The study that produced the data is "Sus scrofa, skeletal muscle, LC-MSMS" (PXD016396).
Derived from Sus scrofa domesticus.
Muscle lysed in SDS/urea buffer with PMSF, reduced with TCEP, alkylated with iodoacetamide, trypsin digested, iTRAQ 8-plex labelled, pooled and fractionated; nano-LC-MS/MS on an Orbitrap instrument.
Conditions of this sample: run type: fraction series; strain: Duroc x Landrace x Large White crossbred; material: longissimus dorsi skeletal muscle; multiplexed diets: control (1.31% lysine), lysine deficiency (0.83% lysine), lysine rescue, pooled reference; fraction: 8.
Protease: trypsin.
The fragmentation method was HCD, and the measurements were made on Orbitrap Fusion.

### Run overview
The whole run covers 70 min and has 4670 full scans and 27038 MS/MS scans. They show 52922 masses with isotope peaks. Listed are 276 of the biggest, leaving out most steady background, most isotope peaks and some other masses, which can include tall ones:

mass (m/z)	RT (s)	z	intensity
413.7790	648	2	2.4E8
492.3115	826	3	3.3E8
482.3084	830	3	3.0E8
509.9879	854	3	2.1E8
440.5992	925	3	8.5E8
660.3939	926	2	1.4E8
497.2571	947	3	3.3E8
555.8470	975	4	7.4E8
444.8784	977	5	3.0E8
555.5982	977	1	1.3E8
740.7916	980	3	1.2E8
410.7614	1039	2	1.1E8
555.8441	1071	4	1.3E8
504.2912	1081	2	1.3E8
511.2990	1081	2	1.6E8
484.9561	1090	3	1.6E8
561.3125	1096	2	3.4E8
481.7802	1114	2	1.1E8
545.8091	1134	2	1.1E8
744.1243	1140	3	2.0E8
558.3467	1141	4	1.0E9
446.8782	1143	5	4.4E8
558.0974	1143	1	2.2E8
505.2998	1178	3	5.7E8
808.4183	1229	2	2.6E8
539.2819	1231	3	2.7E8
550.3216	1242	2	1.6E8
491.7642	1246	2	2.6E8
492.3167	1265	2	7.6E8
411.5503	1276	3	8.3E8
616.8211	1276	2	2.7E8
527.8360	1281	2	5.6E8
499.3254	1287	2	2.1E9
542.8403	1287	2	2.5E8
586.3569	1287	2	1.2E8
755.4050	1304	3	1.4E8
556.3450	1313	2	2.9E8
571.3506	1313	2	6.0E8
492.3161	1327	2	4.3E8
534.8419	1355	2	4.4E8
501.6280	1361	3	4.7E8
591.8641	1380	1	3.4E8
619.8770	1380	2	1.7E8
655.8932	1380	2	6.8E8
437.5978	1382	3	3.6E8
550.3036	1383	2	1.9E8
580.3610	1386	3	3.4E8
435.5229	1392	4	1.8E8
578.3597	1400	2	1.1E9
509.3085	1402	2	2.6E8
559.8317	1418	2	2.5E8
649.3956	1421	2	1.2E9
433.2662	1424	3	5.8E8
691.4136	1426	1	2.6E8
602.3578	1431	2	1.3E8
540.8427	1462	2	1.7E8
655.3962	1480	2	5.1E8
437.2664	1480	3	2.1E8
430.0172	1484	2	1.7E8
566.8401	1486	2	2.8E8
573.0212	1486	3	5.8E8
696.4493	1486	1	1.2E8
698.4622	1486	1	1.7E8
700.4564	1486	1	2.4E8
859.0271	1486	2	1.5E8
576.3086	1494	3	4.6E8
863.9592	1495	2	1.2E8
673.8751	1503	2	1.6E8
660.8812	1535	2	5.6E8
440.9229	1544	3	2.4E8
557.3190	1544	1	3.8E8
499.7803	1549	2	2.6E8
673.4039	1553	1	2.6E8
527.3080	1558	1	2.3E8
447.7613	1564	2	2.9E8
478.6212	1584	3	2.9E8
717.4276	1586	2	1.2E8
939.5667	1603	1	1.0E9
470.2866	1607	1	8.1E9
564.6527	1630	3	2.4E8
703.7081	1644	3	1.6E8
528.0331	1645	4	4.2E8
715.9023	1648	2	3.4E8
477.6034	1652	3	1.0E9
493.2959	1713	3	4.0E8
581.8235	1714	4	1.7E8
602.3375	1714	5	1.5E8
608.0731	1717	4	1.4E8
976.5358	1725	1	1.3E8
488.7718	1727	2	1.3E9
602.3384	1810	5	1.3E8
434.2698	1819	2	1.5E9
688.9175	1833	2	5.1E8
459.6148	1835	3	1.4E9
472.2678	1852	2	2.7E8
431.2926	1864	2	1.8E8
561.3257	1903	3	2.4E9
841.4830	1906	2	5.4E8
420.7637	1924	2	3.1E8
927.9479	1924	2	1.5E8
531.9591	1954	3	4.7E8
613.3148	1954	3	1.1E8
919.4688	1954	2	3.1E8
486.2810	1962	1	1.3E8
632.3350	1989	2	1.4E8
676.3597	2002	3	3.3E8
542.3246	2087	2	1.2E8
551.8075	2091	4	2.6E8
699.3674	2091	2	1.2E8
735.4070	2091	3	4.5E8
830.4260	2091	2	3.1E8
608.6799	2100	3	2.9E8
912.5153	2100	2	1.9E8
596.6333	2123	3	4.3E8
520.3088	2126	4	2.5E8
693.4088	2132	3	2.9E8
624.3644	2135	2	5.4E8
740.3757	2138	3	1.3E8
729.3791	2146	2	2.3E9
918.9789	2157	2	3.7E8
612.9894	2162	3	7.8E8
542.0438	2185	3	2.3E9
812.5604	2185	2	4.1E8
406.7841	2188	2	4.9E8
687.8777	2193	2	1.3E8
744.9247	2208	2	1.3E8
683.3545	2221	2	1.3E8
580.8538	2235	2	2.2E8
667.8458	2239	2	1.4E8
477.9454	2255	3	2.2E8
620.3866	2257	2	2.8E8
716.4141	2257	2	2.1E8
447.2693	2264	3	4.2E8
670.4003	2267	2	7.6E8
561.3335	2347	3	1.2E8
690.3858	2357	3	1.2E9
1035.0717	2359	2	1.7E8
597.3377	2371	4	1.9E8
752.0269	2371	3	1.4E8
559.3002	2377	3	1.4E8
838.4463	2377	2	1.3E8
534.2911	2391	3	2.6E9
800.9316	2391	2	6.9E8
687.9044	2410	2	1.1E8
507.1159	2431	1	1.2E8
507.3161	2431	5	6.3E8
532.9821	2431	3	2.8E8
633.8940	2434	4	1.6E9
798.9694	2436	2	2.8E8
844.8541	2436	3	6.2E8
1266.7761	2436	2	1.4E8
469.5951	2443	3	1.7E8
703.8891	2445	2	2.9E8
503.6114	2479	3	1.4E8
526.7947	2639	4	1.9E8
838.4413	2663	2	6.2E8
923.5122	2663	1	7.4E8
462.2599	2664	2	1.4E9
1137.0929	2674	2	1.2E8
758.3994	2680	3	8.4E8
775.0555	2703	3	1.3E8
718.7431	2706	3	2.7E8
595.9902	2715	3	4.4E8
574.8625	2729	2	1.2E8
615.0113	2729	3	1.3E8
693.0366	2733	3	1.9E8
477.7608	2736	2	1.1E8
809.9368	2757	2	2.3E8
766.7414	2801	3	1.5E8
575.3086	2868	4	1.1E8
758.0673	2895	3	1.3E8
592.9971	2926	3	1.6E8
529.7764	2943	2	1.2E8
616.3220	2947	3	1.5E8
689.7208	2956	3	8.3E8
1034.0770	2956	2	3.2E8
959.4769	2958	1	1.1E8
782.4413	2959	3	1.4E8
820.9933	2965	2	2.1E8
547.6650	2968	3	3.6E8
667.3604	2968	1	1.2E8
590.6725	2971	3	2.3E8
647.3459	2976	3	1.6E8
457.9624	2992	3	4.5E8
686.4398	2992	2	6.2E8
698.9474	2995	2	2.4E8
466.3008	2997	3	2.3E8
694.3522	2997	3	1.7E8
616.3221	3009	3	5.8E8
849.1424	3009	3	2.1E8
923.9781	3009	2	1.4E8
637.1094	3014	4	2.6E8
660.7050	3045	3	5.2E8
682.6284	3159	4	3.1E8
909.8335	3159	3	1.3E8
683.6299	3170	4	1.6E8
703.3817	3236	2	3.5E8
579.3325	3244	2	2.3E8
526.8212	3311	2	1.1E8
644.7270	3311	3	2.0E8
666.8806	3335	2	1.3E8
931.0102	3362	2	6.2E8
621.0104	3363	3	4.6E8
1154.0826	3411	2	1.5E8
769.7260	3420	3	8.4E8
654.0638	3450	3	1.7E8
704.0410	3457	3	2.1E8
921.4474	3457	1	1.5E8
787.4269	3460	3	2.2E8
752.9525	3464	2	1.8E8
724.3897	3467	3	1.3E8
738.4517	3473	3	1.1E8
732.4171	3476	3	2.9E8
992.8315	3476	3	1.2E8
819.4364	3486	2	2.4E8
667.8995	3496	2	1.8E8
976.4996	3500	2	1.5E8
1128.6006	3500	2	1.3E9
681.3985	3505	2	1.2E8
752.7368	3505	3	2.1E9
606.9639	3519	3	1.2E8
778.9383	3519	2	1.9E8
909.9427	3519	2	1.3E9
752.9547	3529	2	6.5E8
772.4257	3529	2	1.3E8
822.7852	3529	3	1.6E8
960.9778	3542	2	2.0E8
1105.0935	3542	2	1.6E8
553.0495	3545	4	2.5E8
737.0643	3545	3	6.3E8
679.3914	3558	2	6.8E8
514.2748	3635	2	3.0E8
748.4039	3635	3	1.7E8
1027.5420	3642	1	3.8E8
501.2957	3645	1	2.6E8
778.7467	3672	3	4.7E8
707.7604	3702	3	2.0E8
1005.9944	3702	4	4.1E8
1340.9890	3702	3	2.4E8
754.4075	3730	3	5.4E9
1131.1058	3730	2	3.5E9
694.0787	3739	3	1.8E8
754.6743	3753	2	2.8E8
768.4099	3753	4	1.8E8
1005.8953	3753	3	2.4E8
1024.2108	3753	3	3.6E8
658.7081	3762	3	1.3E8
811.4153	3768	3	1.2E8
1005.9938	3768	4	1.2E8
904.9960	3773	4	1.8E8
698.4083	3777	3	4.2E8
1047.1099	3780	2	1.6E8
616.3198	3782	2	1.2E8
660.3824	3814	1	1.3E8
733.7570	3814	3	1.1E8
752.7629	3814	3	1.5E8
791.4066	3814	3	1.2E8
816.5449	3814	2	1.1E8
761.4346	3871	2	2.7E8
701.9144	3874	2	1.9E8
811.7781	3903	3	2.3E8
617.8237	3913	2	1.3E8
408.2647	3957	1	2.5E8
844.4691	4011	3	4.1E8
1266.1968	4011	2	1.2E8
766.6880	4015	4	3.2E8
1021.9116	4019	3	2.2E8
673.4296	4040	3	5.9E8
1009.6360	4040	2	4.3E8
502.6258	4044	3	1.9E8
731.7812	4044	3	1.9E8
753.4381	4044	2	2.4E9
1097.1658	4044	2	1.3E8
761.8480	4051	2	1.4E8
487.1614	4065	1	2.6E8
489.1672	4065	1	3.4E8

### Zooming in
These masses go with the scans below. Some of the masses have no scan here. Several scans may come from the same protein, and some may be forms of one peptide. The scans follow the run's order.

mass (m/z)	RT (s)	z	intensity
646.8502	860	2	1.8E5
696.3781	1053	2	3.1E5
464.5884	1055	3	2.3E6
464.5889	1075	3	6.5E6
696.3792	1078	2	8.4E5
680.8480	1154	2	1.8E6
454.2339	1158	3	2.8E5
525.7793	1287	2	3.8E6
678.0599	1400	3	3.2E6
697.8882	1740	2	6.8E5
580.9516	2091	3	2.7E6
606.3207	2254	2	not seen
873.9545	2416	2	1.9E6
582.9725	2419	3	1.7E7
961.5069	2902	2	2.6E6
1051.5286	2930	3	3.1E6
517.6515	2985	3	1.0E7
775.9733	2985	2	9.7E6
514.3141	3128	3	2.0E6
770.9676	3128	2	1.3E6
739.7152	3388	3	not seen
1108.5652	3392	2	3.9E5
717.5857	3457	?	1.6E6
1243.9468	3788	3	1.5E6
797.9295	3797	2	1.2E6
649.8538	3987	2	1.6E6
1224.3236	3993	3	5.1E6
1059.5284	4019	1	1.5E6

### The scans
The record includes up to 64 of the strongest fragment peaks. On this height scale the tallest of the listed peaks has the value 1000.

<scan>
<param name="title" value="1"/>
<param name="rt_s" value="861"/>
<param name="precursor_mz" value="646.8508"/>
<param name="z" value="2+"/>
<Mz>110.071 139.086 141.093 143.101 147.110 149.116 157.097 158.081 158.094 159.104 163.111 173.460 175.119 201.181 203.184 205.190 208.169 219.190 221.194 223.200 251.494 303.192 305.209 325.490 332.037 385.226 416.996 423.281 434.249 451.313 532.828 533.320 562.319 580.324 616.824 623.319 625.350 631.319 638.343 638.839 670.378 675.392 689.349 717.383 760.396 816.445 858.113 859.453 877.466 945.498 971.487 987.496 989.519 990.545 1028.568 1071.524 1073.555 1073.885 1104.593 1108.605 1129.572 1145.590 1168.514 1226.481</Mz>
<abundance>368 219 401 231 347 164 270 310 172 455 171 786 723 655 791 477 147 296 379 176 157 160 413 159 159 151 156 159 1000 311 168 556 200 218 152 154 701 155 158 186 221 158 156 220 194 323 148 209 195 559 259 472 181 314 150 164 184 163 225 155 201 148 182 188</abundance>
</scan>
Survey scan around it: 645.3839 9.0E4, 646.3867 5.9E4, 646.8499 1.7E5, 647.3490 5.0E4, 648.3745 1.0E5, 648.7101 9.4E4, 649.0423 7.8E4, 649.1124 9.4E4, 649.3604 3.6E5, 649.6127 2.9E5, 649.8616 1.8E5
Ions assigned: none
Hits: unknown

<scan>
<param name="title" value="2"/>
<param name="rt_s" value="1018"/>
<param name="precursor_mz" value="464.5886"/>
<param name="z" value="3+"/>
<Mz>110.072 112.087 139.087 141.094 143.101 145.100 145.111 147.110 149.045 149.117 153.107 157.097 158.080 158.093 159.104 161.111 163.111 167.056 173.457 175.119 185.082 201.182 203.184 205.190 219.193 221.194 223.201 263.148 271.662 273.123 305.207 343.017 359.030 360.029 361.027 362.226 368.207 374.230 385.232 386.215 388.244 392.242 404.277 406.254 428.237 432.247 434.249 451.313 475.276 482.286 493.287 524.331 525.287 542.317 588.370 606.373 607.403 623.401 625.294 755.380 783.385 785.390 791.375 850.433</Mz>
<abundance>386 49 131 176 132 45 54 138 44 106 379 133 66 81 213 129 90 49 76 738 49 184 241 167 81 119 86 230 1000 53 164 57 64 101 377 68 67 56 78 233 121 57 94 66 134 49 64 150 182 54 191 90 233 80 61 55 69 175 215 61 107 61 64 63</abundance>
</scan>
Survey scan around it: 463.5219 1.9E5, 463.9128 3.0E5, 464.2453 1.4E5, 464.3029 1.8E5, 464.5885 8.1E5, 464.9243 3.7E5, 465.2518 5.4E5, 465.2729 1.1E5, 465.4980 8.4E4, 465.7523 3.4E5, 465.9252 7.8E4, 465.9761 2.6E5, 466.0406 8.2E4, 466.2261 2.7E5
Ions assigned: 271.662 [y4^2], 175.119 [y1], 525.287 [y4-NH3], 263.148 [y4-NH3^2], 493.287 [b2], 475.276 [b2-H2O], 428.237 [y3-NH3], 158.093 [y1-NH3], 542.317 [y4], 406.254 [b1], 850.433 [b5], 588.370 [b3-H2O], 606.373 [b3], 112.087 [immonium R-NH3]
Hits:
  [+304.2054]-TSLEDPNRR (prob. 99%)

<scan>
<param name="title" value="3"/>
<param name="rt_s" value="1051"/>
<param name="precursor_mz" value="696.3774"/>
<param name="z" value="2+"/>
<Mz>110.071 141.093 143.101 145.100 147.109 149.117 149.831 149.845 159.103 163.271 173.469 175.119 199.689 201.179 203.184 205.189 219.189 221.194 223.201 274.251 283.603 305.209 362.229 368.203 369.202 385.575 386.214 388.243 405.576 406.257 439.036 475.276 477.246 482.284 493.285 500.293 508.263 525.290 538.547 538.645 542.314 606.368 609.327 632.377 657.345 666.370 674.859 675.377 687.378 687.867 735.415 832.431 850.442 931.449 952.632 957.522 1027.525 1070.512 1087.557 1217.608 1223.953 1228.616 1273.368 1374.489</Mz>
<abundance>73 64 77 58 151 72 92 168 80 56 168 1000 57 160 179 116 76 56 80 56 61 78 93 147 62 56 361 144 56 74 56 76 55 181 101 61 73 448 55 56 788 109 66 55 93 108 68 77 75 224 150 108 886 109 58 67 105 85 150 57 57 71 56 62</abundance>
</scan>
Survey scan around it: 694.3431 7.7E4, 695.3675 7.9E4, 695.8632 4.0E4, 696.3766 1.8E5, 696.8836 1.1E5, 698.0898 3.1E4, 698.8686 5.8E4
The same neutral mass as scan 2, in a different charge state. Recurring here: scan 2's b1, b2, b3, b5, y1 and y4.
Ions assigned: 175.119 [y1], 850.442 [b5], 542.314 [y4], 525.290 [y4-NH3], 687.867 [p-NH3^2], 735.415 [b4], 368.203 [internal PNR], 606.368 [b3], 832.431 [b5-H2O], 493.285 [b2], 657.345 [y5], 305.209 [intact tag], 475.276 [b2-H2O], 687.378 [p-H2O^2], 406.257 [b1], 609.327 [b8^2]
Hits:
  [+304.2054]-TSLEDPNRR (prob. 95%)

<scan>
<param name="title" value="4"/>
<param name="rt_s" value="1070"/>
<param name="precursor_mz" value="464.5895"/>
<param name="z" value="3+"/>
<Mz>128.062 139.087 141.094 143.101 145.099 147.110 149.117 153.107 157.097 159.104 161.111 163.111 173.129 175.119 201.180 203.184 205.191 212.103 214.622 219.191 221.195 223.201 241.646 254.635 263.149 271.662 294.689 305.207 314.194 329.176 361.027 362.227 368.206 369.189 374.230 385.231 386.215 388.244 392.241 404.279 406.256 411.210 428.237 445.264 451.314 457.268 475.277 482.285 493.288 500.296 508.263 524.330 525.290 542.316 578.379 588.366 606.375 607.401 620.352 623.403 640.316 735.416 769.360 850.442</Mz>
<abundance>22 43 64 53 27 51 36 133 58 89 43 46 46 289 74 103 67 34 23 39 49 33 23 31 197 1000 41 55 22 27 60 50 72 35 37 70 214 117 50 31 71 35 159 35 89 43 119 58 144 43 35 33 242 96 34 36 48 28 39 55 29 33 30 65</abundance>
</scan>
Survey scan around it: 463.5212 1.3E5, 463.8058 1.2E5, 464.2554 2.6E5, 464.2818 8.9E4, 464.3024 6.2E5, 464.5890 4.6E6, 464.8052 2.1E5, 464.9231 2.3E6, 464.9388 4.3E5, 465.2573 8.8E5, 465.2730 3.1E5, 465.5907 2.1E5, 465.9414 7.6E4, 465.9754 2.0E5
Same precursor as scan 2. Recurring here: that scan's b1, b2, b3, b5, y1, y4 and y4^2.
Ions assigned: 271.662 [y4^2], 175.119 [y1], 525.290 [y4-NH3], 263.149 [y4-NH3^2], 428.237 [y3-NH3], 493.288 [b2], 475.277 [b2-H2O], 542.316 [y4], 368.206 [internal PNR], 406.256 [b1], 850.442 [b5], 606.375 [b3], 588.366 [b3-H2O], 445.264 [y3], 212.103 [internal PN], 578.379 [a3], 735.416 [b4], 769.360 [y6-NH3], 640.316 [y5-NH3], 329.176 [y5^2], 214.622 [y3-NH3^2], 314.194 [y2-NH3]
Hits:
  [+304.2054]-TSLEDPNRR (prob. 99%)

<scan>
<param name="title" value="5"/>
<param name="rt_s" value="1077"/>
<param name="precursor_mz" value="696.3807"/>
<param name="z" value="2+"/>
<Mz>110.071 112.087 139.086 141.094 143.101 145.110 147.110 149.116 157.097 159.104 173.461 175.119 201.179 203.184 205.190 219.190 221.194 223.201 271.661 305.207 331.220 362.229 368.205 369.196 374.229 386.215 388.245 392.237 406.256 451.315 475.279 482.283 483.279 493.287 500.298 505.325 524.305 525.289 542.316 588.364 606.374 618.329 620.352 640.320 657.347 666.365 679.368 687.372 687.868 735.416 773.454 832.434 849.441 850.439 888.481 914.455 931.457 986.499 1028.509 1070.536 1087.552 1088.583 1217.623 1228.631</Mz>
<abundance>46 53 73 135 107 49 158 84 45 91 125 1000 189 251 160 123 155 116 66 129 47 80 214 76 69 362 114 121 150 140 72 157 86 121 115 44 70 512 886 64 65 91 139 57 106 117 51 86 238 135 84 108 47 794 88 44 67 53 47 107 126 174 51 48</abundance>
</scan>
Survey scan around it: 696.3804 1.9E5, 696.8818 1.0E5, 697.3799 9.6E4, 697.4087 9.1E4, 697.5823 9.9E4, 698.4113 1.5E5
Same neutral mass as scan 4, in a different charge state and at about the same time. Recurring here: that scan's b1, b2, b3, b4, b5, y1, y4 and y4^2.
Ions assigned: 175.119 [y1], 542.316 [y4], 850.439 [b5], 525.289 [y4-NH3], 687.868 [p-NH3^2], 368.205 [internal PNR], 406.256 [b1], 735.416 [b4], 493.287 [b2], 832.434 [b5-H2O], 657.347 [y5], 687.372 [p-H2O^2], 475.279 [b2-H2O], 524.305 [y4-H2O], 271.661 [y4^2], 606.374 [b3], 588.364 [b3-H2O], 640.320 [y5-NH3], 986.499 [y8], 112.087 [immonium R-NH3], 1217.623 [b8], 331.220 [y2]
Hits:
  [+304.2054]-TSLEDPNRR (prob. 99%)

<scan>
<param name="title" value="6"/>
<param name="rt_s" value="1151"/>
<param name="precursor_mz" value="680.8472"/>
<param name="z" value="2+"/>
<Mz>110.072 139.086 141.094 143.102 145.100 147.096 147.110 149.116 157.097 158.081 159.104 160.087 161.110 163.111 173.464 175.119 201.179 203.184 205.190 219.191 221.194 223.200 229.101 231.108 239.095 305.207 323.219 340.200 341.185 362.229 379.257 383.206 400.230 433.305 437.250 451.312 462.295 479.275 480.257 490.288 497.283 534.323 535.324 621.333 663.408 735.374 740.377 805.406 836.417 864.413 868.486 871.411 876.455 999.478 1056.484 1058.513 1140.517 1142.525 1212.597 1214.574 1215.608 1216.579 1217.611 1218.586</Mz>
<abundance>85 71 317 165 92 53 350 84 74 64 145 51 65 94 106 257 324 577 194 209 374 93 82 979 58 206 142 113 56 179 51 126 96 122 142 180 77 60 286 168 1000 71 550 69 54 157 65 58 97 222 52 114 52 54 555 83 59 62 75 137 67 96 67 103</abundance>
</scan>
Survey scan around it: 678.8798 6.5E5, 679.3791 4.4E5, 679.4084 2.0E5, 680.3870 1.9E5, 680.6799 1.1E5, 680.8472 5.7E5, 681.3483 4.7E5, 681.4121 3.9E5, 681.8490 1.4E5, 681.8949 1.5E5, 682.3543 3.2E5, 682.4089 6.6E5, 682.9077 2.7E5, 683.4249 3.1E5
Ions assigned: 497.283 [y5], 480.257 [y5-NH3], 175.119 [y1], 864.413 [b5], 362.229 [b1], 490.288 [b2], 735.374 [b4], 383.206 [y4-NH3], 871.411 [y8], 836.417 [a5], 400.230 [y4], 1058.513 [b7], 462.295 [a2], 621.333 [b3], 740.377 [y7], 999.478 [y9]
Hits:
  [+304.2054]-GQMNEPPGAR (prob. 99%)

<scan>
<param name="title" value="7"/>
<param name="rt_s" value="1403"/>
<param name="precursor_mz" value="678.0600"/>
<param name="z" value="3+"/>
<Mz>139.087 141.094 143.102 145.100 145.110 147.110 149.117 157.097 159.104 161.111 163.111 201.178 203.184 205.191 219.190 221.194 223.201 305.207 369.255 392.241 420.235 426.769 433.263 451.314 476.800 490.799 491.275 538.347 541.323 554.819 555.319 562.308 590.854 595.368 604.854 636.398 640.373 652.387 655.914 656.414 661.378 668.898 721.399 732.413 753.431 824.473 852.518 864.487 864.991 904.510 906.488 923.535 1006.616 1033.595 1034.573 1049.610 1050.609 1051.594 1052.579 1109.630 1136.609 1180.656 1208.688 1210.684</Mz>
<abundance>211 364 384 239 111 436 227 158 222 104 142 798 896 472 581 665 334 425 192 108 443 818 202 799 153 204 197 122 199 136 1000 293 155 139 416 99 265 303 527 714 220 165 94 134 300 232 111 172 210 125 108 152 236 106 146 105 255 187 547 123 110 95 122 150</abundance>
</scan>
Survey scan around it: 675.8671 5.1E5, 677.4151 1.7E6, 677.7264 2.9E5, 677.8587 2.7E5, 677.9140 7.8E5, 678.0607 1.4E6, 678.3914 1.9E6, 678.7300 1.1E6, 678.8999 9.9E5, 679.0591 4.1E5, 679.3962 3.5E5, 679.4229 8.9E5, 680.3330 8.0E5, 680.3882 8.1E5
Ions assigned: 555.319 [b5^2], 426.769 [b2^2], 451.314 [y1], 1052.579 [y8], 305.207 [intact tag], 604.854 [b6^2], 652.387 [y4], 753.431 [y5], 562.308 [y9^2], 640.373 [b7^2], 824.473 [y6], 490.799 [b4^2], 369.255 [b1^2], 923.535 [y7], 1034.573 [y8-H2O], 595.368 [y3], 1109.630 [b5], 538.347 [y2], 1208.688 [b6], 852.518 [b2]
Hits:
  [+304.2054]-K[+304.2054]DGAEVATGGSK[+304.2054] (prob. 99%)

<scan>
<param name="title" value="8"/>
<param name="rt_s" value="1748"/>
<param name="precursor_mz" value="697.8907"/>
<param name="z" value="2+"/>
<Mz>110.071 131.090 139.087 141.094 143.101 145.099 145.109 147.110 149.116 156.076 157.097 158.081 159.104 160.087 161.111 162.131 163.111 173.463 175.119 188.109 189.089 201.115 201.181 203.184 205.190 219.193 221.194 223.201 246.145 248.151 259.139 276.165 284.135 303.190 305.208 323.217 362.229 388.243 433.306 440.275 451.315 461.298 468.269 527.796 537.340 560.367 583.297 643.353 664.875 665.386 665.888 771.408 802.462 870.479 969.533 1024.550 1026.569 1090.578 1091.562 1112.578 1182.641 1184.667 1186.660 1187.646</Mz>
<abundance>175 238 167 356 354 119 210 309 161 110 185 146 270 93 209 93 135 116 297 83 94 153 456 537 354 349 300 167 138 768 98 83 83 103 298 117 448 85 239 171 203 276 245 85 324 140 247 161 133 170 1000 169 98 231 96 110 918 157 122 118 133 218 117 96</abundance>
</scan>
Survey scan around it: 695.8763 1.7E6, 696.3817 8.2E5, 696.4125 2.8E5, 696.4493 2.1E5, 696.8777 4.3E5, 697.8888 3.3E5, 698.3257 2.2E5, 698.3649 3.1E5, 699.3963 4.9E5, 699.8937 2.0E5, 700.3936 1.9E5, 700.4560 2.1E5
Ions assigned: 665.888 [p-CH4SO^2], 362.229 [b1], 305.208 [intact tag], 175.119 [y1], 461.298 [b2], 433.306 [a2], 771.408 [y8-CH4SO], 560.367 [b3], 259.139 [y2-NH3], 802.462 [b6], 969.533 [y10-CH4SO], 276.165 [y2]
Hits:
  [+304.2054]-GVVQGGLGM[+15.9949]TR (prob. 70%)

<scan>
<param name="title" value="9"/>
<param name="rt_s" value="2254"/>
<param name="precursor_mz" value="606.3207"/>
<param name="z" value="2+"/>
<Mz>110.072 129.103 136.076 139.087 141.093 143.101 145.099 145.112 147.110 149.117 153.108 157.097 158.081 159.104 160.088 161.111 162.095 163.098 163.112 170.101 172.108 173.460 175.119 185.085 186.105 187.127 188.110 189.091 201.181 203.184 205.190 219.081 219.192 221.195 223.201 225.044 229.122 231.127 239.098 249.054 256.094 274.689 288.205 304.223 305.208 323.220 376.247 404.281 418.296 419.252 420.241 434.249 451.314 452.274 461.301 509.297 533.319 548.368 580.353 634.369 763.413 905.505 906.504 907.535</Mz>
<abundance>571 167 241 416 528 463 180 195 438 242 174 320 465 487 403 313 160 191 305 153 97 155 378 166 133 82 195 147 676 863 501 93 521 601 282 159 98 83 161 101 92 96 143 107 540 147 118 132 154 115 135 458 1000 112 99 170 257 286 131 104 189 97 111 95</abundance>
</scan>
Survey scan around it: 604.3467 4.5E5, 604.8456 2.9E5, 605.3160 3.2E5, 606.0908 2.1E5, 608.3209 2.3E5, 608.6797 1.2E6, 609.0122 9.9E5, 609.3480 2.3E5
Ions assigned: none
Hits: none found

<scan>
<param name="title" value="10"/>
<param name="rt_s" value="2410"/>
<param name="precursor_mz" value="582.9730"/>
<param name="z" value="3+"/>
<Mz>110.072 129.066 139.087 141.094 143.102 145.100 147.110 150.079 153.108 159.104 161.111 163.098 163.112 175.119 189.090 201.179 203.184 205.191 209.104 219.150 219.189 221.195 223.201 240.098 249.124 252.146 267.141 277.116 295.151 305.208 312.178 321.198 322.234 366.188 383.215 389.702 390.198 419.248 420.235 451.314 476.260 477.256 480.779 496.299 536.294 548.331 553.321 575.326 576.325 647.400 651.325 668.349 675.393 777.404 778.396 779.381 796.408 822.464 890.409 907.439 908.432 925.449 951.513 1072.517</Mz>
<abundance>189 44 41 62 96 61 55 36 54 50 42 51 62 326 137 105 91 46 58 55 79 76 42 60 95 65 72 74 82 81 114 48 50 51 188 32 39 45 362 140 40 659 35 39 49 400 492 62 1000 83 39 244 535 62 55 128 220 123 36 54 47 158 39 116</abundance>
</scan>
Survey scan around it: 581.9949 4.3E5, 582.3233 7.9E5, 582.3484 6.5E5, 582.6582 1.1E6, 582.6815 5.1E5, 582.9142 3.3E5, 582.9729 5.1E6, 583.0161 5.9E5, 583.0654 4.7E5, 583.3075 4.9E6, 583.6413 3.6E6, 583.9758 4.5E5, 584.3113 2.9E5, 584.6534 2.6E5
Ions assigned: 576.325 [b3], 477.256 [b2], 675.393 [b4], 553.321 [y5], 548.331 [a3], 420.235 [b1], 175.119 [y1], 668.349 [y6], 796.408 [y7], 110.072 [immonium H], 383.215 [y3], 925.449 [y8], 779.381 [y7-NH3], 822.464 [b5], 1072.517 [y9], 312.178 [y2], 249.124 [internal FE-CO], 647.400 [a4], 295.151 [y2-NH3], 277.116 [internal FE], 209.104 [internal AH], 778.396 [y7-H2O], 907.439 [y8-H2O], 366.188 [y3-NH3], 536.294 [y5-NH3], 908.432 [y8-NH3], 951.513 [b6], 390.198 [y7-NH3^2], 496.299 [y4], 651.325 [y6-NH3], 389.702 [y7-H2O^2]
Hits:
  [+304.2054]-DGVVFEQDGLAHR (prob. 99%)

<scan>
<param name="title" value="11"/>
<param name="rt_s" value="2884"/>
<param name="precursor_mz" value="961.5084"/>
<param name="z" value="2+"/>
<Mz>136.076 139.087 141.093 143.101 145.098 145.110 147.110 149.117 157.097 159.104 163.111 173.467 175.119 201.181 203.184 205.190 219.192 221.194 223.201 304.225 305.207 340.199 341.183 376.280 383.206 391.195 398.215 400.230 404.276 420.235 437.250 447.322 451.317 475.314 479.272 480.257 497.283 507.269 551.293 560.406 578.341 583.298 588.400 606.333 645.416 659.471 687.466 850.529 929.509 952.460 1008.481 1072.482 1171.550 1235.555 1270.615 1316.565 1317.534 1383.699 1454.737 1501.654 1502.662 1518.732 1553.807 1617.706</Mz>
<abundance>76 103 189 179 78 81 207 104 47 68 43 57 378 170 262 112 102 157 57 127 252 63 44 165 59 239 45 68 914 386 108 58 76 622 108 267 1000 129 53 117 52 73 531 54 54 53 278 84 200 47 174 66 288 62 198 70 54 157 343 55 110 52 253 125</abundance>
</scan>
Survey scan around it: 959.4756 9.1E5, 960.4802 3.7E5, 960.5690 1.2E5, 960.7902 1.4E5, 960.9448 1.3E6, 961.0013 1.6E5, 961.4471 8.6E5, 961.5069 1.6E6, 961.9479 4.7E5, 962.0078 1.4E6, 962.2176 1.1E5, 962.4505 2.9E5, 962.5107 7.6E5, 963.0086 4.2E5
Against scan 6, this peptide measures about 561.32 Da heavier. The peaks in common include scan 6's y1, y4 and y5.
Ions assigned: 497.283 [y5], 404.276 [b1], 475.314 [b2], 588.400 [b3], 175.119 [y1], 1454.737 [y14-CH4SO], 1171.550 [y11-CH4SO], 687.466 [b4], 480.257 [y5-NH3], 929.509 [p-CH4SO^2], 1270.615 [y12-CH4SO], 1008.481 [y10-CH4SO], 376.280 [a1], 1383.699 [y13-CH4SO], 560.406 [a3], 850.529 [b5], 136.076 [immonium Y], 400.230 [y4], 1072.482 [y10], 1235.555 [y11], 383.206 [y4-NH3], 447.322 [a2], 659.471 [a4], 1518.732 [y14]
Hits:
  [+304.2054]-VALVYGQM[+15.9949]NEPPGAR (prob. 99%)

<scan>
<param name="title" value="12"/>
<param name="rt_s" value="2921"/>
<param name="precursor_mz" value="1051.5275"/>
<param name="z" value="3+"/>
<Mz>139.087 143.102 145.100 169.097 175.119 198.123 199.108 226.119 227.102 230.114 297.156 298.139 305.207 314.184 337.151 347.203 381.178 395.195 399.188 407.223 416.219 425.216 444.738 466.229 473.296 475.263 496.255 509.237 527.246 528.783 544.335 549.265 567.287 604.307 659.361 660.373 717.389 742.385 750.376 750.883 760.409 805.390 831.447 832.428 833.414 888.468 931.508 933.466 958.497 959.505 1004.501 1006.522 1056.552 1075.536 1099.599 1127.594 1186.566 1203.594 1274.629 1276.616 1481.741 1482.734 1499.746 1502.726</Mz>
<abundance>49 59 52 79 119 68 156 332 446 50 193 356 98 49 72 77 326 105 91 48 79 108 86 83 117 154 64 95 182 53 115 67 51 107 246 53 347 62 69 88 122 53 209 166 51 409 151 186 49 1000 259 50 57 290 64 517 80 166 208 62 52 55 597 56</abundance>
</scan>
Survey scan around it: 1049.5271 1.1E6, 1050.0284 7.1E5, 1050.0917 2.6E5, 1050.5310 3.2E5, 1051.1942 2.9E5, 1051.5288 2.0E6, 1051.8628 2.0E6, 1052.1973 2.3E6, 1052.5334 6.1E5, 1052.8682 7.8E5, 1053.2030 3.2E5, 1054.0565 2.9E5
Ions assigned: 959.505 [b8], 1499.746 [y14], 1127.594 [b10], 227.102 [internal PE], 888.468 [b7], 298.139 [internal APE], 717.389 [y6], 226.119 [internal QP], 1075.536 [y10], 1004.501 [y9], 659.361 [b4], 831.447 [b6], 1274.629 [y12], 297.156 [internal PQA], 933.466 [y8], 527.246 [internal PEATQ], 832.428 [y7], 1203.594 [y11], 199.108 [internal PE-CO], 475.263 [y4], 931.508 [a8], 760.409 [b5], 175.119 [y1], 473.296 [b2], 544.335 [b3], 425.216 [internal QPQA], 604.307 [y5], 395.195 [internal PAPE], 399.188 [internal PEAT], 750.883 [y14^2+i], 466.229 [internal PAPEA], 1186.566 [y11-NH3], 169.097 [internal AP], 347.203 [y3], 750.376 [y14^2], 198.123 [internal QP-CO], 1099.599 [a10], 1056.552 [b9], 1482.734 [y14-NH3], 805.390 [y15-H2O^2], 1481.741 [y14-H2O], 567.287 [internal PQAQAA], 230.114 [internal TQ]
Hits:
  [+304.2054]-PAADTAGAPAPEATQPQAQAATDLEQTAR (prob. 99%)

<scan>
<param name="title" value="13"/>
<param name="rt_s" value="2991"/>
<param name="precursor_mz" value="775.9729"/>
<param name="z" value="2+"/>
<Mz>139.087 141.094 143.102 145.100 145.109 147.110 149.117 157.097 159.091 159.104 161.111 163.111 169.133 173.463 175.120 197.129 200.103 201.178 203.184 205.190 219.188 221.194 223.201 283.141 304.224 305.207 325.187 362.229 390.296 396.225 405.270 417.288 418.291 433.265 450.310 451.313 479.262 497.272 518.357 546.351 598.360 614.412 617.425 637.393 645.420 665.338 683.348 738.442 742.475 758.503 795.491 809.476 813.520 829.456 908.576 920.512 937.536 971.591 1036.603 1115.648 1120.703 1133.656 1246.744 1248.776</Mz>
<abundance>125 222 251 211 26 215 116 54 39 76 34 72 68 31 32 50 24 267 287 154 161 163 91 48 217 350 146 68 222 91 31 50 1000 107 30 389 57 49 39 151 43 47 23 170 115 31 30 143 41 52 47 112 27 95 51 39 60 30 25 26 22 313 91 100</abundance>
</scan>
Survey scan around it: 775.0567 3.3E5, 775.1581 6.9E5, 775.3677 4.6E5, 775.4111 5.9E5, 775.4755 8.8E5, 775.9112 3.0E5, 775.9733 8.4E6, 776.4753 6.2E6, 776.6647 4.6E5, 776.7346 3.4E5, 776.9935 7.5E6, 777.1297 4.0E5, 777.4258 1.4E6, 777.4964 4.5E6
Ions assigned: 418.291 [b1], 451.313 [y1], 1133.656 [y7], 390.296 [a1], 637.393 [y2], 325.187 [internal PVQ], 738.442 [y3], 809.476 [y4], 937.536 [y5], 497.272 [internal PVQAT], 795.491 [b5-H2O], 614.412 [b3], 742.475 [b4], 920.512 [y5-NH3], 159.091 [immonium W], 683.348 [internal PVQATW], 1115.648 [y7-H2O], 1036.603 [y6]
Hits:
  [+304.2054]-LPVQATWK[+304.2054] (prob. 99%)

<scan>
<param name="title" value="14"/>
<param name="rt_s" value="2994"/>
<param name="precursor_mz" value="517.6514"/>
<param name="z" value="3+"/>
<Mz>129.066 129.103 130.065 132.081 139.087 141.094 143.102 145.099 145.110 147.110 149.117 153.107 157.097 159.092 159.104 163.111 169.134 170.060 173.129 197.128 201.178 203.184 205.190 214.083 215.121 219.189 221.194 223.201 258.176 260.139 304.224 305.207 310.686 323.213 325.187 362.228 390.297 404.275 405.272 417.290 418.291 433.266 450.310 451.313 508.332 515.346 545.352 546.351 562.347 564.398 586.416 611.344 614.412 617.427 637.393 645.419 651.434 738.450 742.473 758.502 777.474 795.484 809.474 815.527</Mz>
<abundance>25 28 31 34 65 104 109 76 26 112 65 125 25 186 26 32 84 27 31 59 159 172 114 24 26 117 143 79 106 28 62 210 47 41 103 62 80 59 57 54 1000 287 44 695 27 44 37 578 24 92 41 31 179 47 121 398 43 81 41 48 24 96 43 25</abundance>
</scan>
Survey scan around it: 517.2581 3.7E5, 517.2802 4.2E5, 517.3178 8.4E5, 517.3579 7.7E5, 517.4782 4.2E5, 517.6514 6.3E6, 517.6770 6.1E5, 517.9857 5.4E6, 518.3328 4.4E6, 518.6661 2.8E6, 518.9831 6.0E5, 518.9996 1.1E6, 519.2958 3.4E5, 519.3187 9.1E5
Same neutral mass as scan 13, at another charge and at about the same time. The peaks in common include that scan's b1, b3, b4, y1, y2, y3 and y4.
Ions assigned: 418.291 [b1], 451.313 [y1], 159.092 [immonium W], 614.412 [b3], 637.393 [y2], 795.484 [b5-H2O], 738.450 [y3], 390.297 [a1], 310.686 [y2-NH3^2], 515.346 [b2], 809.474 [y4], 586.416 [a3], 742.473 [b4]
Hits:
  [+304.2054]-LPVQATWK[+304.2054] (prob. 99%)
Probable co-eluting peptide: [+304.2054]-GALVLGSSLK[+304.2054] (3+), giving 433.266 [b2], 546.351 [b3], 564.398 [y2], 645.419 [b4], 758.502 [b5], 815.527 [b6]

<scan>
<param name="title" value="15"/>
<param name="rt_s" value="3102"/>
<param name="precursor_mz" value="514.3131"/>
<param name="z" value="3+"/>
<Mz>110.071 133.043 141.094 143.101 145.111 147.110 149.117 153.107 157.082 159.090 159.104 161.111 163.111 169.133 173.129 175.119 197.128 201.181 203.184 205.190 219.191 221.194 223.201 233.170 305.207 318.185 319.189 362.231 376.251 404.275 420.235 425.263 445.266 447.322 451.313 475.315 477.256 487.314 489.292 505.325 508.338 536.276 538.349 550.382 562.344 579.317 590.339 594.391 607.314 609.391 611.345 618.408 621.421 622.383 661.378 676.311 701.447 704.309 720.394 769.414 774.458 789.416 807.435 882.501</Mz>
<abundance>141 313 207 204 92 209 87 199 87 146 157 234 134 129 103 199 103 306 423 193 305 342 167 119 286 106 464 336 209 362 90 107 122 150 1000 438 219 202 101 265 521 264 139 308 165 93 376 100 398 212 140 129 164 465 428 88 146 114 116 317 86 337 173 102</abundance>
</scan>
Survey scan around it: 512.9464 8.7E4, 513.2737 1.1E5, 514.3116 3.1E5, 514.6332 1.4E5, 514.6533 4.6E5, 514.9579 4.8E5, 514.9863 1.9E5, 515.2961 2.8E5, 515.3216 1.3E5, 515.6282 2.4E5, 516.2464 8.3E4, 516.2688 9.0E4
Ions assigned: 451.313 [y1], 508.338 [y2], 607.314 [b3], 789.416 [b5-H2O], 133.043 [immonium C(cam)], 536.276 [b2], 376.251 [b1], 807.435 [b5], 621.421 [y3], 720.394 [b4], 579.317 [a3]
Hits:
  [+304.2054]-AC[+57.0215]AISILGK[+304.2054] (prob. 99%)

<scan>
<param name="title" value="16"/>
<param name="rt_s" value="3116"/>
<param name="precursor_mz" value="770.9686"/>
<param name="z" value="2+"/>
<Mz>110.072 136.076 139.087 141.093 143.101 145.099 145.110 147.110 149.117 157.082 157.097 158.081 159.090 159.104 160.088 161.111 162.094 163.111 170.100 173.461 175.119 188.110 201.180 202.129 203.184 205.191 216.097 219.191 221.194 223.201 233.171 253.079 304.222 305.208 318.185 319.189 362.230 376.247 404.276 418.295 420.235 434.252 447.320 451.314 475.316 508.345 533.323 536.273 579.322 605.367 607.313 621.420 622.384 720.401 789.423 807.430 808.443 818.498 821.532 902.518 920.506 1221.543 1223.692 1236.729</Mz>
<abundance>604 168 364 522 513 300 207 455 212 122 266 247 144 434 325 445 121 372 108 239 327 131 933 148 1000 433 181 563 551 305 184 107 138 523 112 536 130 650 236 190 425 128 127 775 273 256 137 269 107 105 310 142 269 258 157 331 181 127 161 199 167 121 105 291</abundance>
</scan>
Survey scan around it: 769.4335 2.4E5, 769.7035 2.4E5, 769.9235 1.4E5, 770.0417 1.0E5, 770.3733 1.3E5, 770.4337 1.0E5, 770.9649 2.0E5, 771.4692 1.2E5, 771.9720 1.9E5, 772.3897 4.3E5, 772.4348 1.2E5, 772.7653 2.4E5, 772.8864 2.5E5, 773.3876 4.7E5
The same neutral mass as scan 15, in a different charge state and at about the same time. Recurring here: scan 15's b1, b2, b3, b4, b5, y1, y2 and y3.
Ions assigned: 451.314 [y1], 376.247 [b1], 305.208 [intact tag], 807.430 [b5], 607.313 [b3], 536.273 [b2], 720.401 [b4], 508.345 [y2], 902.518 [b6-H2O], 920.506 [b6], 821.532 [y5], 789.423 [b5-H2O], 621.420 [y3], 579.322 [a3]
Hits:
  [+304.2054]-AC[+57.0215]AISILGK[+304.2054] (prob. 99%)

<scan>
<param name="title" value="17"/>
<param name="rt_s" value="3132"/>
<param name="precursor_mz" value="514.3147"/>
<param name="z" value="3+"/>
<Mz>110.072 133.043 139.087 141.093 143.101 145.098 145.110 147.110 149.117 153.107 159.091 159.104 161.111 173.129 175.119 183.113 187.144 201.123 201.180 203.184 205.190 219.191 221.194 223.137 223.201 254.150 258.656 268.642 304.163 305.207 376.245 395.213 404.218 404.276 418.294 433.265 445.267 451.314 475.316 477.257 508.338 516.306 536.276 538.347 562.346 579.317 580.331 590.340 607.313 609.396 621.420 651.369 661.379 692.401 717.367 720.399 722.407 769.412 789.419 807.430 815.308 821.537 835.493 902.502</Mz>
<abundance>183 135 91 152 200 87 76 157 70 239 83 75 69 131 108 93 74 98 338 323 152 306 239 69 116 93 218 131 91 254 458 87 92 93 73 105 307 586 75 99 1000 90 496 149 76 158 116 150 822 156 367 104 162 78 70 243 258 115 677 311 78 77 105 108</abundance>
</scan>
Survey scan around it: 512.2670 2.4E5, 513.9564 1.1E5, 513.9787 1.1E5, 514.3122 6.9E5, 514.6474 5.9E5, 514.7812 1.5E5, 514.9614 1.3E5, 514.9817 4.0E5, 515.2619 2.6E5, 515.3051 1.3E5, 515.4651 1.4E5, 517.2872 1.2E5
Same neutral mass as scan 16, at another charge and at about the same time. Shared peaks include scan 16's b2, b3, b4, b5, y1, y2, y3 and y5.
Ions assigned: 508.338 [y2], 607.313 [b3], 789.419 [b5-H2O], 451.314 [y1], 536.276 [b2], 376.245 [b1], 621.420 [y3], 807.430 [b5], 720.399 [b4], 579.317 [a3], 133.043 [immonium C(cam)], 173.129 [internal IS-CO], 902.502 [b6-H2O], 201.123 [internal IS], 183.113 [internal IS-H2O], 692.401 [a4], 821.537 [y5]
Hits:
  [+304.2054]-AC[+57.0215]AISILGK[+304.2054] (prob. 99%)

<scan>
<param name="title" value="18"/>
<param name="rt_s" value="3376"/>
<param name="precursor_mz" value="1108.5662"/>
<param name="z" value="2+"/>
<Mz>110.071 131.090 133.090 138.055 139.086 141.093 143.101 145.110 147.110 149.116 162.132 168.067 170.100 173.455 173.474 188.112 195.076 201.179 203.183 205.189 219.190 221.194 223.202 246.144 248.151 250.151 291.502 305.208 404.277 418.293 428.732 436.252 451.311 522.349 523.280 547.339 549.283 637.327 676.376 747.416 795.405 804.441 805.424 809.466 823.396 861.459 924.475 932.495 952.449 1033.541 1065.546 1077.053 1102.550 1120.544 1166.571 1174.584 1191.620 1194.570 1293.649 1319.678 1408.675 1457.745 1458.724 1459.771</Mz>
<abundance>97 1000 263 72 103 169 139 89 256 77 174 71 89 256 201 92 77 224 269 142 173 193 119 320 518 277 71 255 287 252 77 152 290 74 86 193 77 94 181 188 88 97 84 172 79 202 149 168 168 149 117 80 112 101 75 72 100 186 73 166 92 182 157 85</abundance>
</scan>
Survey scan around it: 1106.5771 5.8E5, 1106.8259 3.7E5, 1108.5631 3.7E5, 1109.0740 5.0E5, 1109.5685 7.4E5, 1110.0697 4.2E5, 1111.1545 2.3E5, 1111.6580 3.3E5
Ions assigned: 451.311 [y1], 1194.570 [b8], 809.466 [y5], 952.449 [b6], 436.252 [b1], 1065.546 [b7], 637.327 [b4], 795.405 [a5], 523.280 [b2], 823.396 [b5], 1166.571 [a8], 522.349 [y2], 1293.649 [b9]
Hits:
  [+304.2054]-MSGGWELEVNGTEAK[+304.2054] (prob. 90%)

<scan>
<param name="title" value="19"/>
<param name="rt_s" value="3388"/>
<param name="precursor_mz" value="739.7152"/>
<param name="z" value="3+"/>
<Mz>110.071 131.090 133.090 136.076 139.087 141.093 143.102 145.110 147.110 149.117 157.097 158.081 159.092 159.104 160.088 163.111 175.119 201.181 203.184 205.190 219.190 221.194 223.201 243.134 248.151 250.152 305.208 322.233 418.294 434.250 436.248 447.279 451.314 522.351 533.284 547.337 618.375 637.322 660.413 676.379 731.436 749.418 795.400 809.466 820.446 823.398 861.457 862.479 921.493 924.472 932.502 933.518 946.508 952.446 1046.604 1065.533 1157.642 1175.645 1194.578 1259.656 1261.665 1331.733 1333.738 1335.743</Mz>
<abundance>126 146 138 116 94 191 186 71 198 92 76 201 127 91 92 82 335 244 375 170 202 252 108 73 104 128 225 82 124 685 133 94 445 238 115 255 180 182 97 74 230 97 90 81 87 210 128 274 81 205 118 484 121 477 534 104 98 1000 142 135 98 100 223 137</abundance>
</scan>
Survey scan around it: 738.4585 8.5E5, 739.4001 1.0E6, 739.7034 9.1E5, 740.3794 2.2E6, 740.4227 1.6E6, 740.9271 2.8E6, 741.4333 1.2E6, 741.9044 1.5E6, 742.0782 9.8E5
Relative to scan 18, this peptide measures about 1.01 Da heavier. The peaks in common include scan 18's b4, b5, b6, b7, b8, y1, y2 and y5.
Ions assigned: 952.446 [b6], 451.314 [y1], 522.351 [y2], 305.208 [intact tag], 823.398 [b5], 924.472 [y6], 637.322 [b4], 1194.578 [b8], 436.248 [b1], 159.092 [immonium W], 1065.533 [b7], 795.400 [a5], 809.466 [y5]
Hits:
  [+304.2054]-MSGGWELEVN[+0.9840]GTEAK[+304.2054] (prob. 85%)

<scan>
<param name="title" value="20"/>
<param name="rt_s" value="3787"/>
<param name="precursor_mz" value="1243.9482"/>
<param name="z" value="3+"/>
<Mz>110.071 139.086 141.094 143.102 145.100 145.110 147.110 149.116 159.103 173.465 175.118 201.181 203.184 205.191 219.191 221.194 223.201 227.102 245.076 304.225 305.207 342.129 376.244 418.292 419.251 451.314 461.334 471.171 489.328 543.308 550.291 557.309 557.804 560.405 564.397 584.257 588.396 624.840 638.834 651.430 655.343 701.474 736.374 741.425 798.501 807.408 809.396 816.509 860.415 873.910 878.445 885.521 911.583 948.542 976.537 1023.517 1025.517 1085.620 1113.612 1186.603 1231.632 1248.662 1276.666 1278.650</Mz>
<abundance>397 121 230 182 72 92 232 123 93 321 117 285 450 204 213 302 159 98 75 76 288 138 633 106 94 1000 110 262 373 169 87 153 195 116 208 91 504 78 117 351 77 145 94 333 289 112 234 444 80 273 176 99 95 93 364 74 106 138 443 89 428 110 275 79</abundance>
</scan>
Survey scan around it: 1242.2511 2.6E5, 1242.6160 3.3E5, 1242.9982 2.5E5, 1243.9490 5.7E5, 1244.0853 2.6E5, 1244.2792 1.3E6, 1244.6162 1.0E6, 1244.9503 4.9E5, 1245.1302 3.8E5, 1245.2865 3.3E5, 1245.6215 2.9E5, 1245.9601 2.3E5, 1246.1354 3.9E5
Ions assigned: 451.314 [y1], 376.244 [b1], 588.396 [b3], 816.509 [b5], 1113.612 [b7], 110.071 [immonium H], 489.328 [b2], 976.537 [b6], 651.430 [y3], 798.501 [y4], 1276.666 [b8], 873.910 [b12^2], 471.171 [internal PEDE], 809.396 [b11^2], 564.397 [y2], 557.309 [b7^2], 701.474 [b4], 342.129 [internal PED], 638.834 [b8^2], 560.405 [a3], 1248.662 [a8], 461.334 [a2], 227.102 [internal PE], 911.583 [y5], 948.542 [a6], 584.257 [internal PEDEI], 245.076 [internal ED]
Hits:
  [+304.2054]-ALVLDC[+57.0215]HYPEDEIGQEDEAQSDIFSIK[+304.2054] (prob. 99%)

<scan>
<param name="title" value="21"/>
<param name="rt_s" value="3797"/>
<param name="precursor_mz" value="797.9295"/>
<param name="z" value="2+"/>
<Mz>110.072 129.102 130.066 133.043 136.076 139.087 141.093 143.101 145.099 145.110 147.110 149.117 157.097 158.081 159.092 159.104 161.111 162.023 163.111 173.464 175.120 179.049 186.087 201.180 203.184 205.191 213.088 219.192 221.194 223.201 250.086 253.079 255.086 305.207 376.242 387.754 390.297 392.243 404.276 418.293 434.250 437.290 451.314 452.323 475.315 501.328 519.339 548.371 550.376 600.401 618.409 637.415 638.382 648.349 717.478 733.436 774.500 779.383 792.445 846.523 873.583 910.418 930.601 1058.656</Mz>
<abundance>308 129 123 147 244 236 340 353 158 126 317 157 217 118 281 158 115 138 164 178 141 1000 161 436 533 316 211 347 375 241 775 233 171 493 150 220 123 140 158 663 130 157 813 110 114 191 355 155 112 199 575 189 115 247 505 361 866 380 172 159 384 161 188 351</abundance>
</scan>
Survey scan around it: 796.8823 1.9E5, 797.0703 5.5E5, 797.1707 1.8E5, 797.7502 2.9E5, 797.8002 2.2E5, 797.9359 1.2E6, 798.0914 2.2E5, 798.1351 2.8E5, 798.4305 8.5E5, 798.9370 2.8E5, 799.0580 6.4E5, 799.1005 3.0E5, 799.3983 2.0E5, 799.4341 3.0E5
Ions assigned: 179.049 [y1], 774.500 [b5], 250.086 [y2], 418.293 [b1], 618.409 [b3], 717.478 [b4], 873.583 [b6], 519.339 [b2], 1058.656 [b8], 600.401 [b3-H2O], 501.328 [b2-H2O], 930.601 [b7], 133.043 [immonium C(cam)], 390.297 [a1]
Hits:
  [+304.2054]-ITVVGVGQVGMAC[+57.0215] (prob. 99%)

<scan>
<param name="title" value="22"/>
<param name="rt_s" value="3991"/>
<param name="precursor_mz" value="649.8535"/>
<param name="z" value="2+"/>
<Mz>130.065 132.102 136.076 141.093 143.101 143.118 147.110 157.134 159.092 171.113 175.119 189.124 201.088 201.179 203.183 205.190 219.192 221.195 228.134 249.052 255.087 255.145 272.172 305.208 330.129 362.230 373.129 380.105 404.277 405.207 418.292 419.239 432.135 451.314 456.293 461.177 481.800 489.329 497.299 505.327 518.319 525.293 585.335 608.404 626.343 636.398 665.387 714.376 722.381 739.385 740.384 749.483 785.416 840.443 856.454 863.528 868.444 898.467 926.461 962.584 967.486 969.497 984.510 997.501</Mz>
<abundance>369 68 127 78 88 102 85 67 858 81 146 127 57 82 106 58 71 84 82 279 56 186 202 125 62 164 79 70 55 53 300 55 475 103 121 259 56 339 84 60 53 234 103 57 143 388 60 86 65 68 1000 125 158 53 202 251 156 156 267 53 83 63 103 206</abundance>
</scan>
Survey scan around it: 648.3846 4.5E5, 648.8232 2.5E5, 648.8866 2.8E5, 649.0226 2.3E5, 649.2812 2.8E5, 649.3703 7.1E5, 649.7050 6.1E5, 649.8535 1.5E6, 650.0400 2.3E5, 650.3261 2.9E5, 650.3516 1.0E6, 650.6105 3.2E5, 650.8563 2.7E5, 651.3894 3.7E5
Ions assigned: 740.384 [b4], 159.092 [immonium W], 926.461 [b5], 525.293 [b2], 997.501 [b6], 362.230 [b1], 898.467 [a5], 626.343 [b3], 136.076 [immonium Y], 189.124 [y2], 497.299 [a2], 171.113 [y2-H2O], 132.102 [y1], 722.381 [b4-H2O]
Hits:
  [+304.2054]-GYTNWAIGL (prob. 99%)

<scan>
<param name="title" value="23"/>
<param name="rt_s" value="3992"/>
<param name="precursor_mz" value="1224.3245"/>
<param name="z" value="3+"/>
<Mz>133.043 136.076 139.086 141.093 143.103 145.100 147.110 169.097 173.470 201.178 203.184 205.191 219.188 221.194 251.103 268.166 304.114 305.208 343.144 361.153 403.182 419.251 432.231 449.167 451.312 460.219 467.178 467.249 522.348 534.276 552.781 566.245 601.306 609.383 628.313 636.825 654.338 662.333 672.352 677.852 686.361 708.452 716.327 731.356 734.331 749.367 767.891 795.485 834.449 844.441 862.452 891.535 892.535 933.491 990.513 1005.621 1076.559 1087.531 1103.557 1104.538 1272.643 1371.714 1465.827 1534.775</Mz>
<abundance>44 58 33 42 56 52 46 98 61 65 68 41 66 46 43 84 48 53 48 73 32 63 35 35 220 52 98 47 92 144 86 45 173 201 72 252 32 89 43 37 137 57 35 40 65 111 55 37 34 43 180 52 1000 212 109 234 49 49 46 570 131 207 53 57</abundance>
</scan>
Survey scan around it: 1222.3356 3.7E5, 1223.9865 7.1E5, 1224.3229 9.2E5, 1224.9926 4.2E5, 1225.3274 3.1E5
Ions assigned: 892.535 [y6], 1104.538 [b8], 1005.621 [y7], 451.312 [y1], 933.491 [b6], 1371.714 [b11], 609.383 [y3], 862.452 [b5], 534.276 [b2], 1272.643 [b10], 749.367 [b4], 990.513 [b7], 467.178 [internal YSTD], 169.097 [internal PA], 522.348 [y2], 662.333 [b3], 268.166 [internal PAV], 361.153 [internal C[+57.0215]SL], 419.251 [b1], 136.076 [immonium Y], 1534.775 [b12], 708.452 [y4], 460.219 [internal VC[+57.0215]SL], 1087.531 [b8-NH3], 1076.559 [a8], 304.114 [internal STD], 343.144 [internal C[+57.0215]SL-H2O], 133.043 [immonium C(cam)], 844.441 [b5-H2O], 251.103 [internal YS], 731.356 [b4-H2O], 795.485 [y5], 403.182 [internal STDV]
Hits:
  [+304.2054]-NDQSLAGNPAVYSTDVLGVC[+57.0215]SLVIPSVSAK[+304.2054] via the M+1 peak (prob. 99%)

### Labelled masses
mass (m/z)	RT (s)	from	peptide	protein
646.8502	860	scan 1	unassigned	-
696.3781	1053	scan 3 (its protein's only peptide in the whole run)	[+304.2054]-TSLEDPNRR	Phosphorylase b kinase regulatory subunit (A0A8D1KB39) (rests on one peptide)
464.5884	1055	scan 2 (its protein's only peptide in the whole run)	[+304.2054]-TSLEDPNRR	Phosphorylase b kinase regulatory subunit (A0A8D1KB39) (rests on one peptide)
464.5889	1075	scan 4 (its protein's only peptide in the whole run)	[+304.2054]-TSLEDPNRR	Phosphorylase b kinase regulatory subunit (A0A8D1KB39) (rests on one peptide)
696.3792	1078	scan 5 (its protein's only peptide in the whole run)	[+304.2054]-TSLEDPNRR	Phosphorylase b kinase regulatory subunit (A0A8D1KB39) (rests on one peptide)
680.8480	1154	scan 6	[+304.2054]-GQMNEPPGAR	ATP5F1B
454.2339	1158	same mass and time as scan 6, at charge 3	[+304.2054]-GQMNEPPGAR	ATP5F1B
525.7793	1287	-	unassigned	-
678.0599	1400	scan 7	[+304.2054]-K[+304.2054]DGAEVATGGSK[+304.2054]	Immunoglobulin-like and fibronectin type III domain-containing protein 1 (A0A8D0MV62)
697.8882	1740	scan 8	[+304.2054]-GVVQGGLGM[+15.9949]TR (uncertain)	Perilipin 4 (A0A8D1S7A4), if the peptide is right
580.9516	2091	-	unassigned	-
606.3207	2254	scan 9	unassigned	-
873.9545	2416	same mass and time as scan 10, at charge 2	[+304.2054]-DGVVFEQDGLAHR	Immunoglobulin-like and fibronectin type III domain-containing protein 1 (A0A8D0MV62)
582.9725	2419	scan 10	[+304.2054]-DGVVFEQDGLAHR	Immunoglobulin-like and fibronectin type III domain-containing protein 1 (A0A8D0MV62)
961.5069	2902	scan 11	[+304.2054]-VALVYGQM[+15.9949]NEPPGAR	ATP5F1B
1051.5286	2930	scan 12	[+304.2054]-PAADTAGAPAPEATQPQAQAATDLEQTAR	Perilipin 4 (A0A8D1S7A4)
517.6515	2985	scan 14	[+304.2054]-LPVQATWK[+304.2054]	Immunoglobulin-like and fibronectin type III domain-containing protein 1 (A0A8D0MV62)
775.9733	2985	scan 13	[+304.2054]-LPVQATWK[+304.2054]	Immunoglobulin-like and fibronectin type III domain-containing protein 1 (A0A8D0MV62)
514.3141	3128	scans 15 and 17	[+304.2054]-AC[+57.0215]AISILGK[+304.2054]	LDHB
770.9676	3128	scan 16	[+304.2054]-AC[+57.0215]AISILGK[+304.2054]	LDHB
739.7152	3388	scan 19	[+304.2054]-MSGGWELEVN[+0.9840]GTEAK[+304.2054]	C1QBP
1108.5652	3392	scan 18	[+304.2054]-MSGGWELEVNGTEAK[+304.2054]	C1QBP
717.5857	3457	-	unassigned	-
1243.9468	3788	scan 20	[+304.2054]-ALVLDC[+57.0215]HYPEDEIGQEDEAQSDIFSIK[+304.2054]	C1QBP
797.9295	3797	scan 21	[+304.2054]-ITVVGVGQVGMAC[+57.0215]	LDHB
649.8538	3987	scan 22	[+304.2054]-GYTNWAIGL	LDHB
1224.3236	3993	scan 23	[+304.2054]-NDQSLAGNPAVYSTDVLGVC[+57.0215]SLVIPSVSAK[+304.2054] via the M+1 peak	Immunoglobulin-like and fibronectin type III domain-containing protein 1 (A0A8D0MV62)
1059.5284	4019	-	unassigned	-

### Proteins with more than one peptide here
- Scans 6 and 11: 2 peptides of ATP synthase subunit beta (ATP5F1B, K7GLT8). These scans cover residues 307-321 of its 570 residues.
- Scans 7, 10, 13, 14 and 23: 4 peptides of Immunoglobulin-like and fibronectin type III domain-containing protein 1 (A0A8D0MV62). These scans cover residues 499-511, 576-595 and 1196-1225 of its 1254 residues.
- Scans 15, 16, 17, 21 and 22: 3 peptides of L-lactate dehydrogenase B chain (LDHB, P00336). These scans cover residues 24-43 and 247-255 of its 334 residues.
- Scans 18, 19 and 20: 2 peptides of Complement component 1 Q subcomponent-binding protein, mitochondrial (C1QBP, A0A0D5BWD2). These scans cover residues 105-119 and 180-206 of its 281 residues.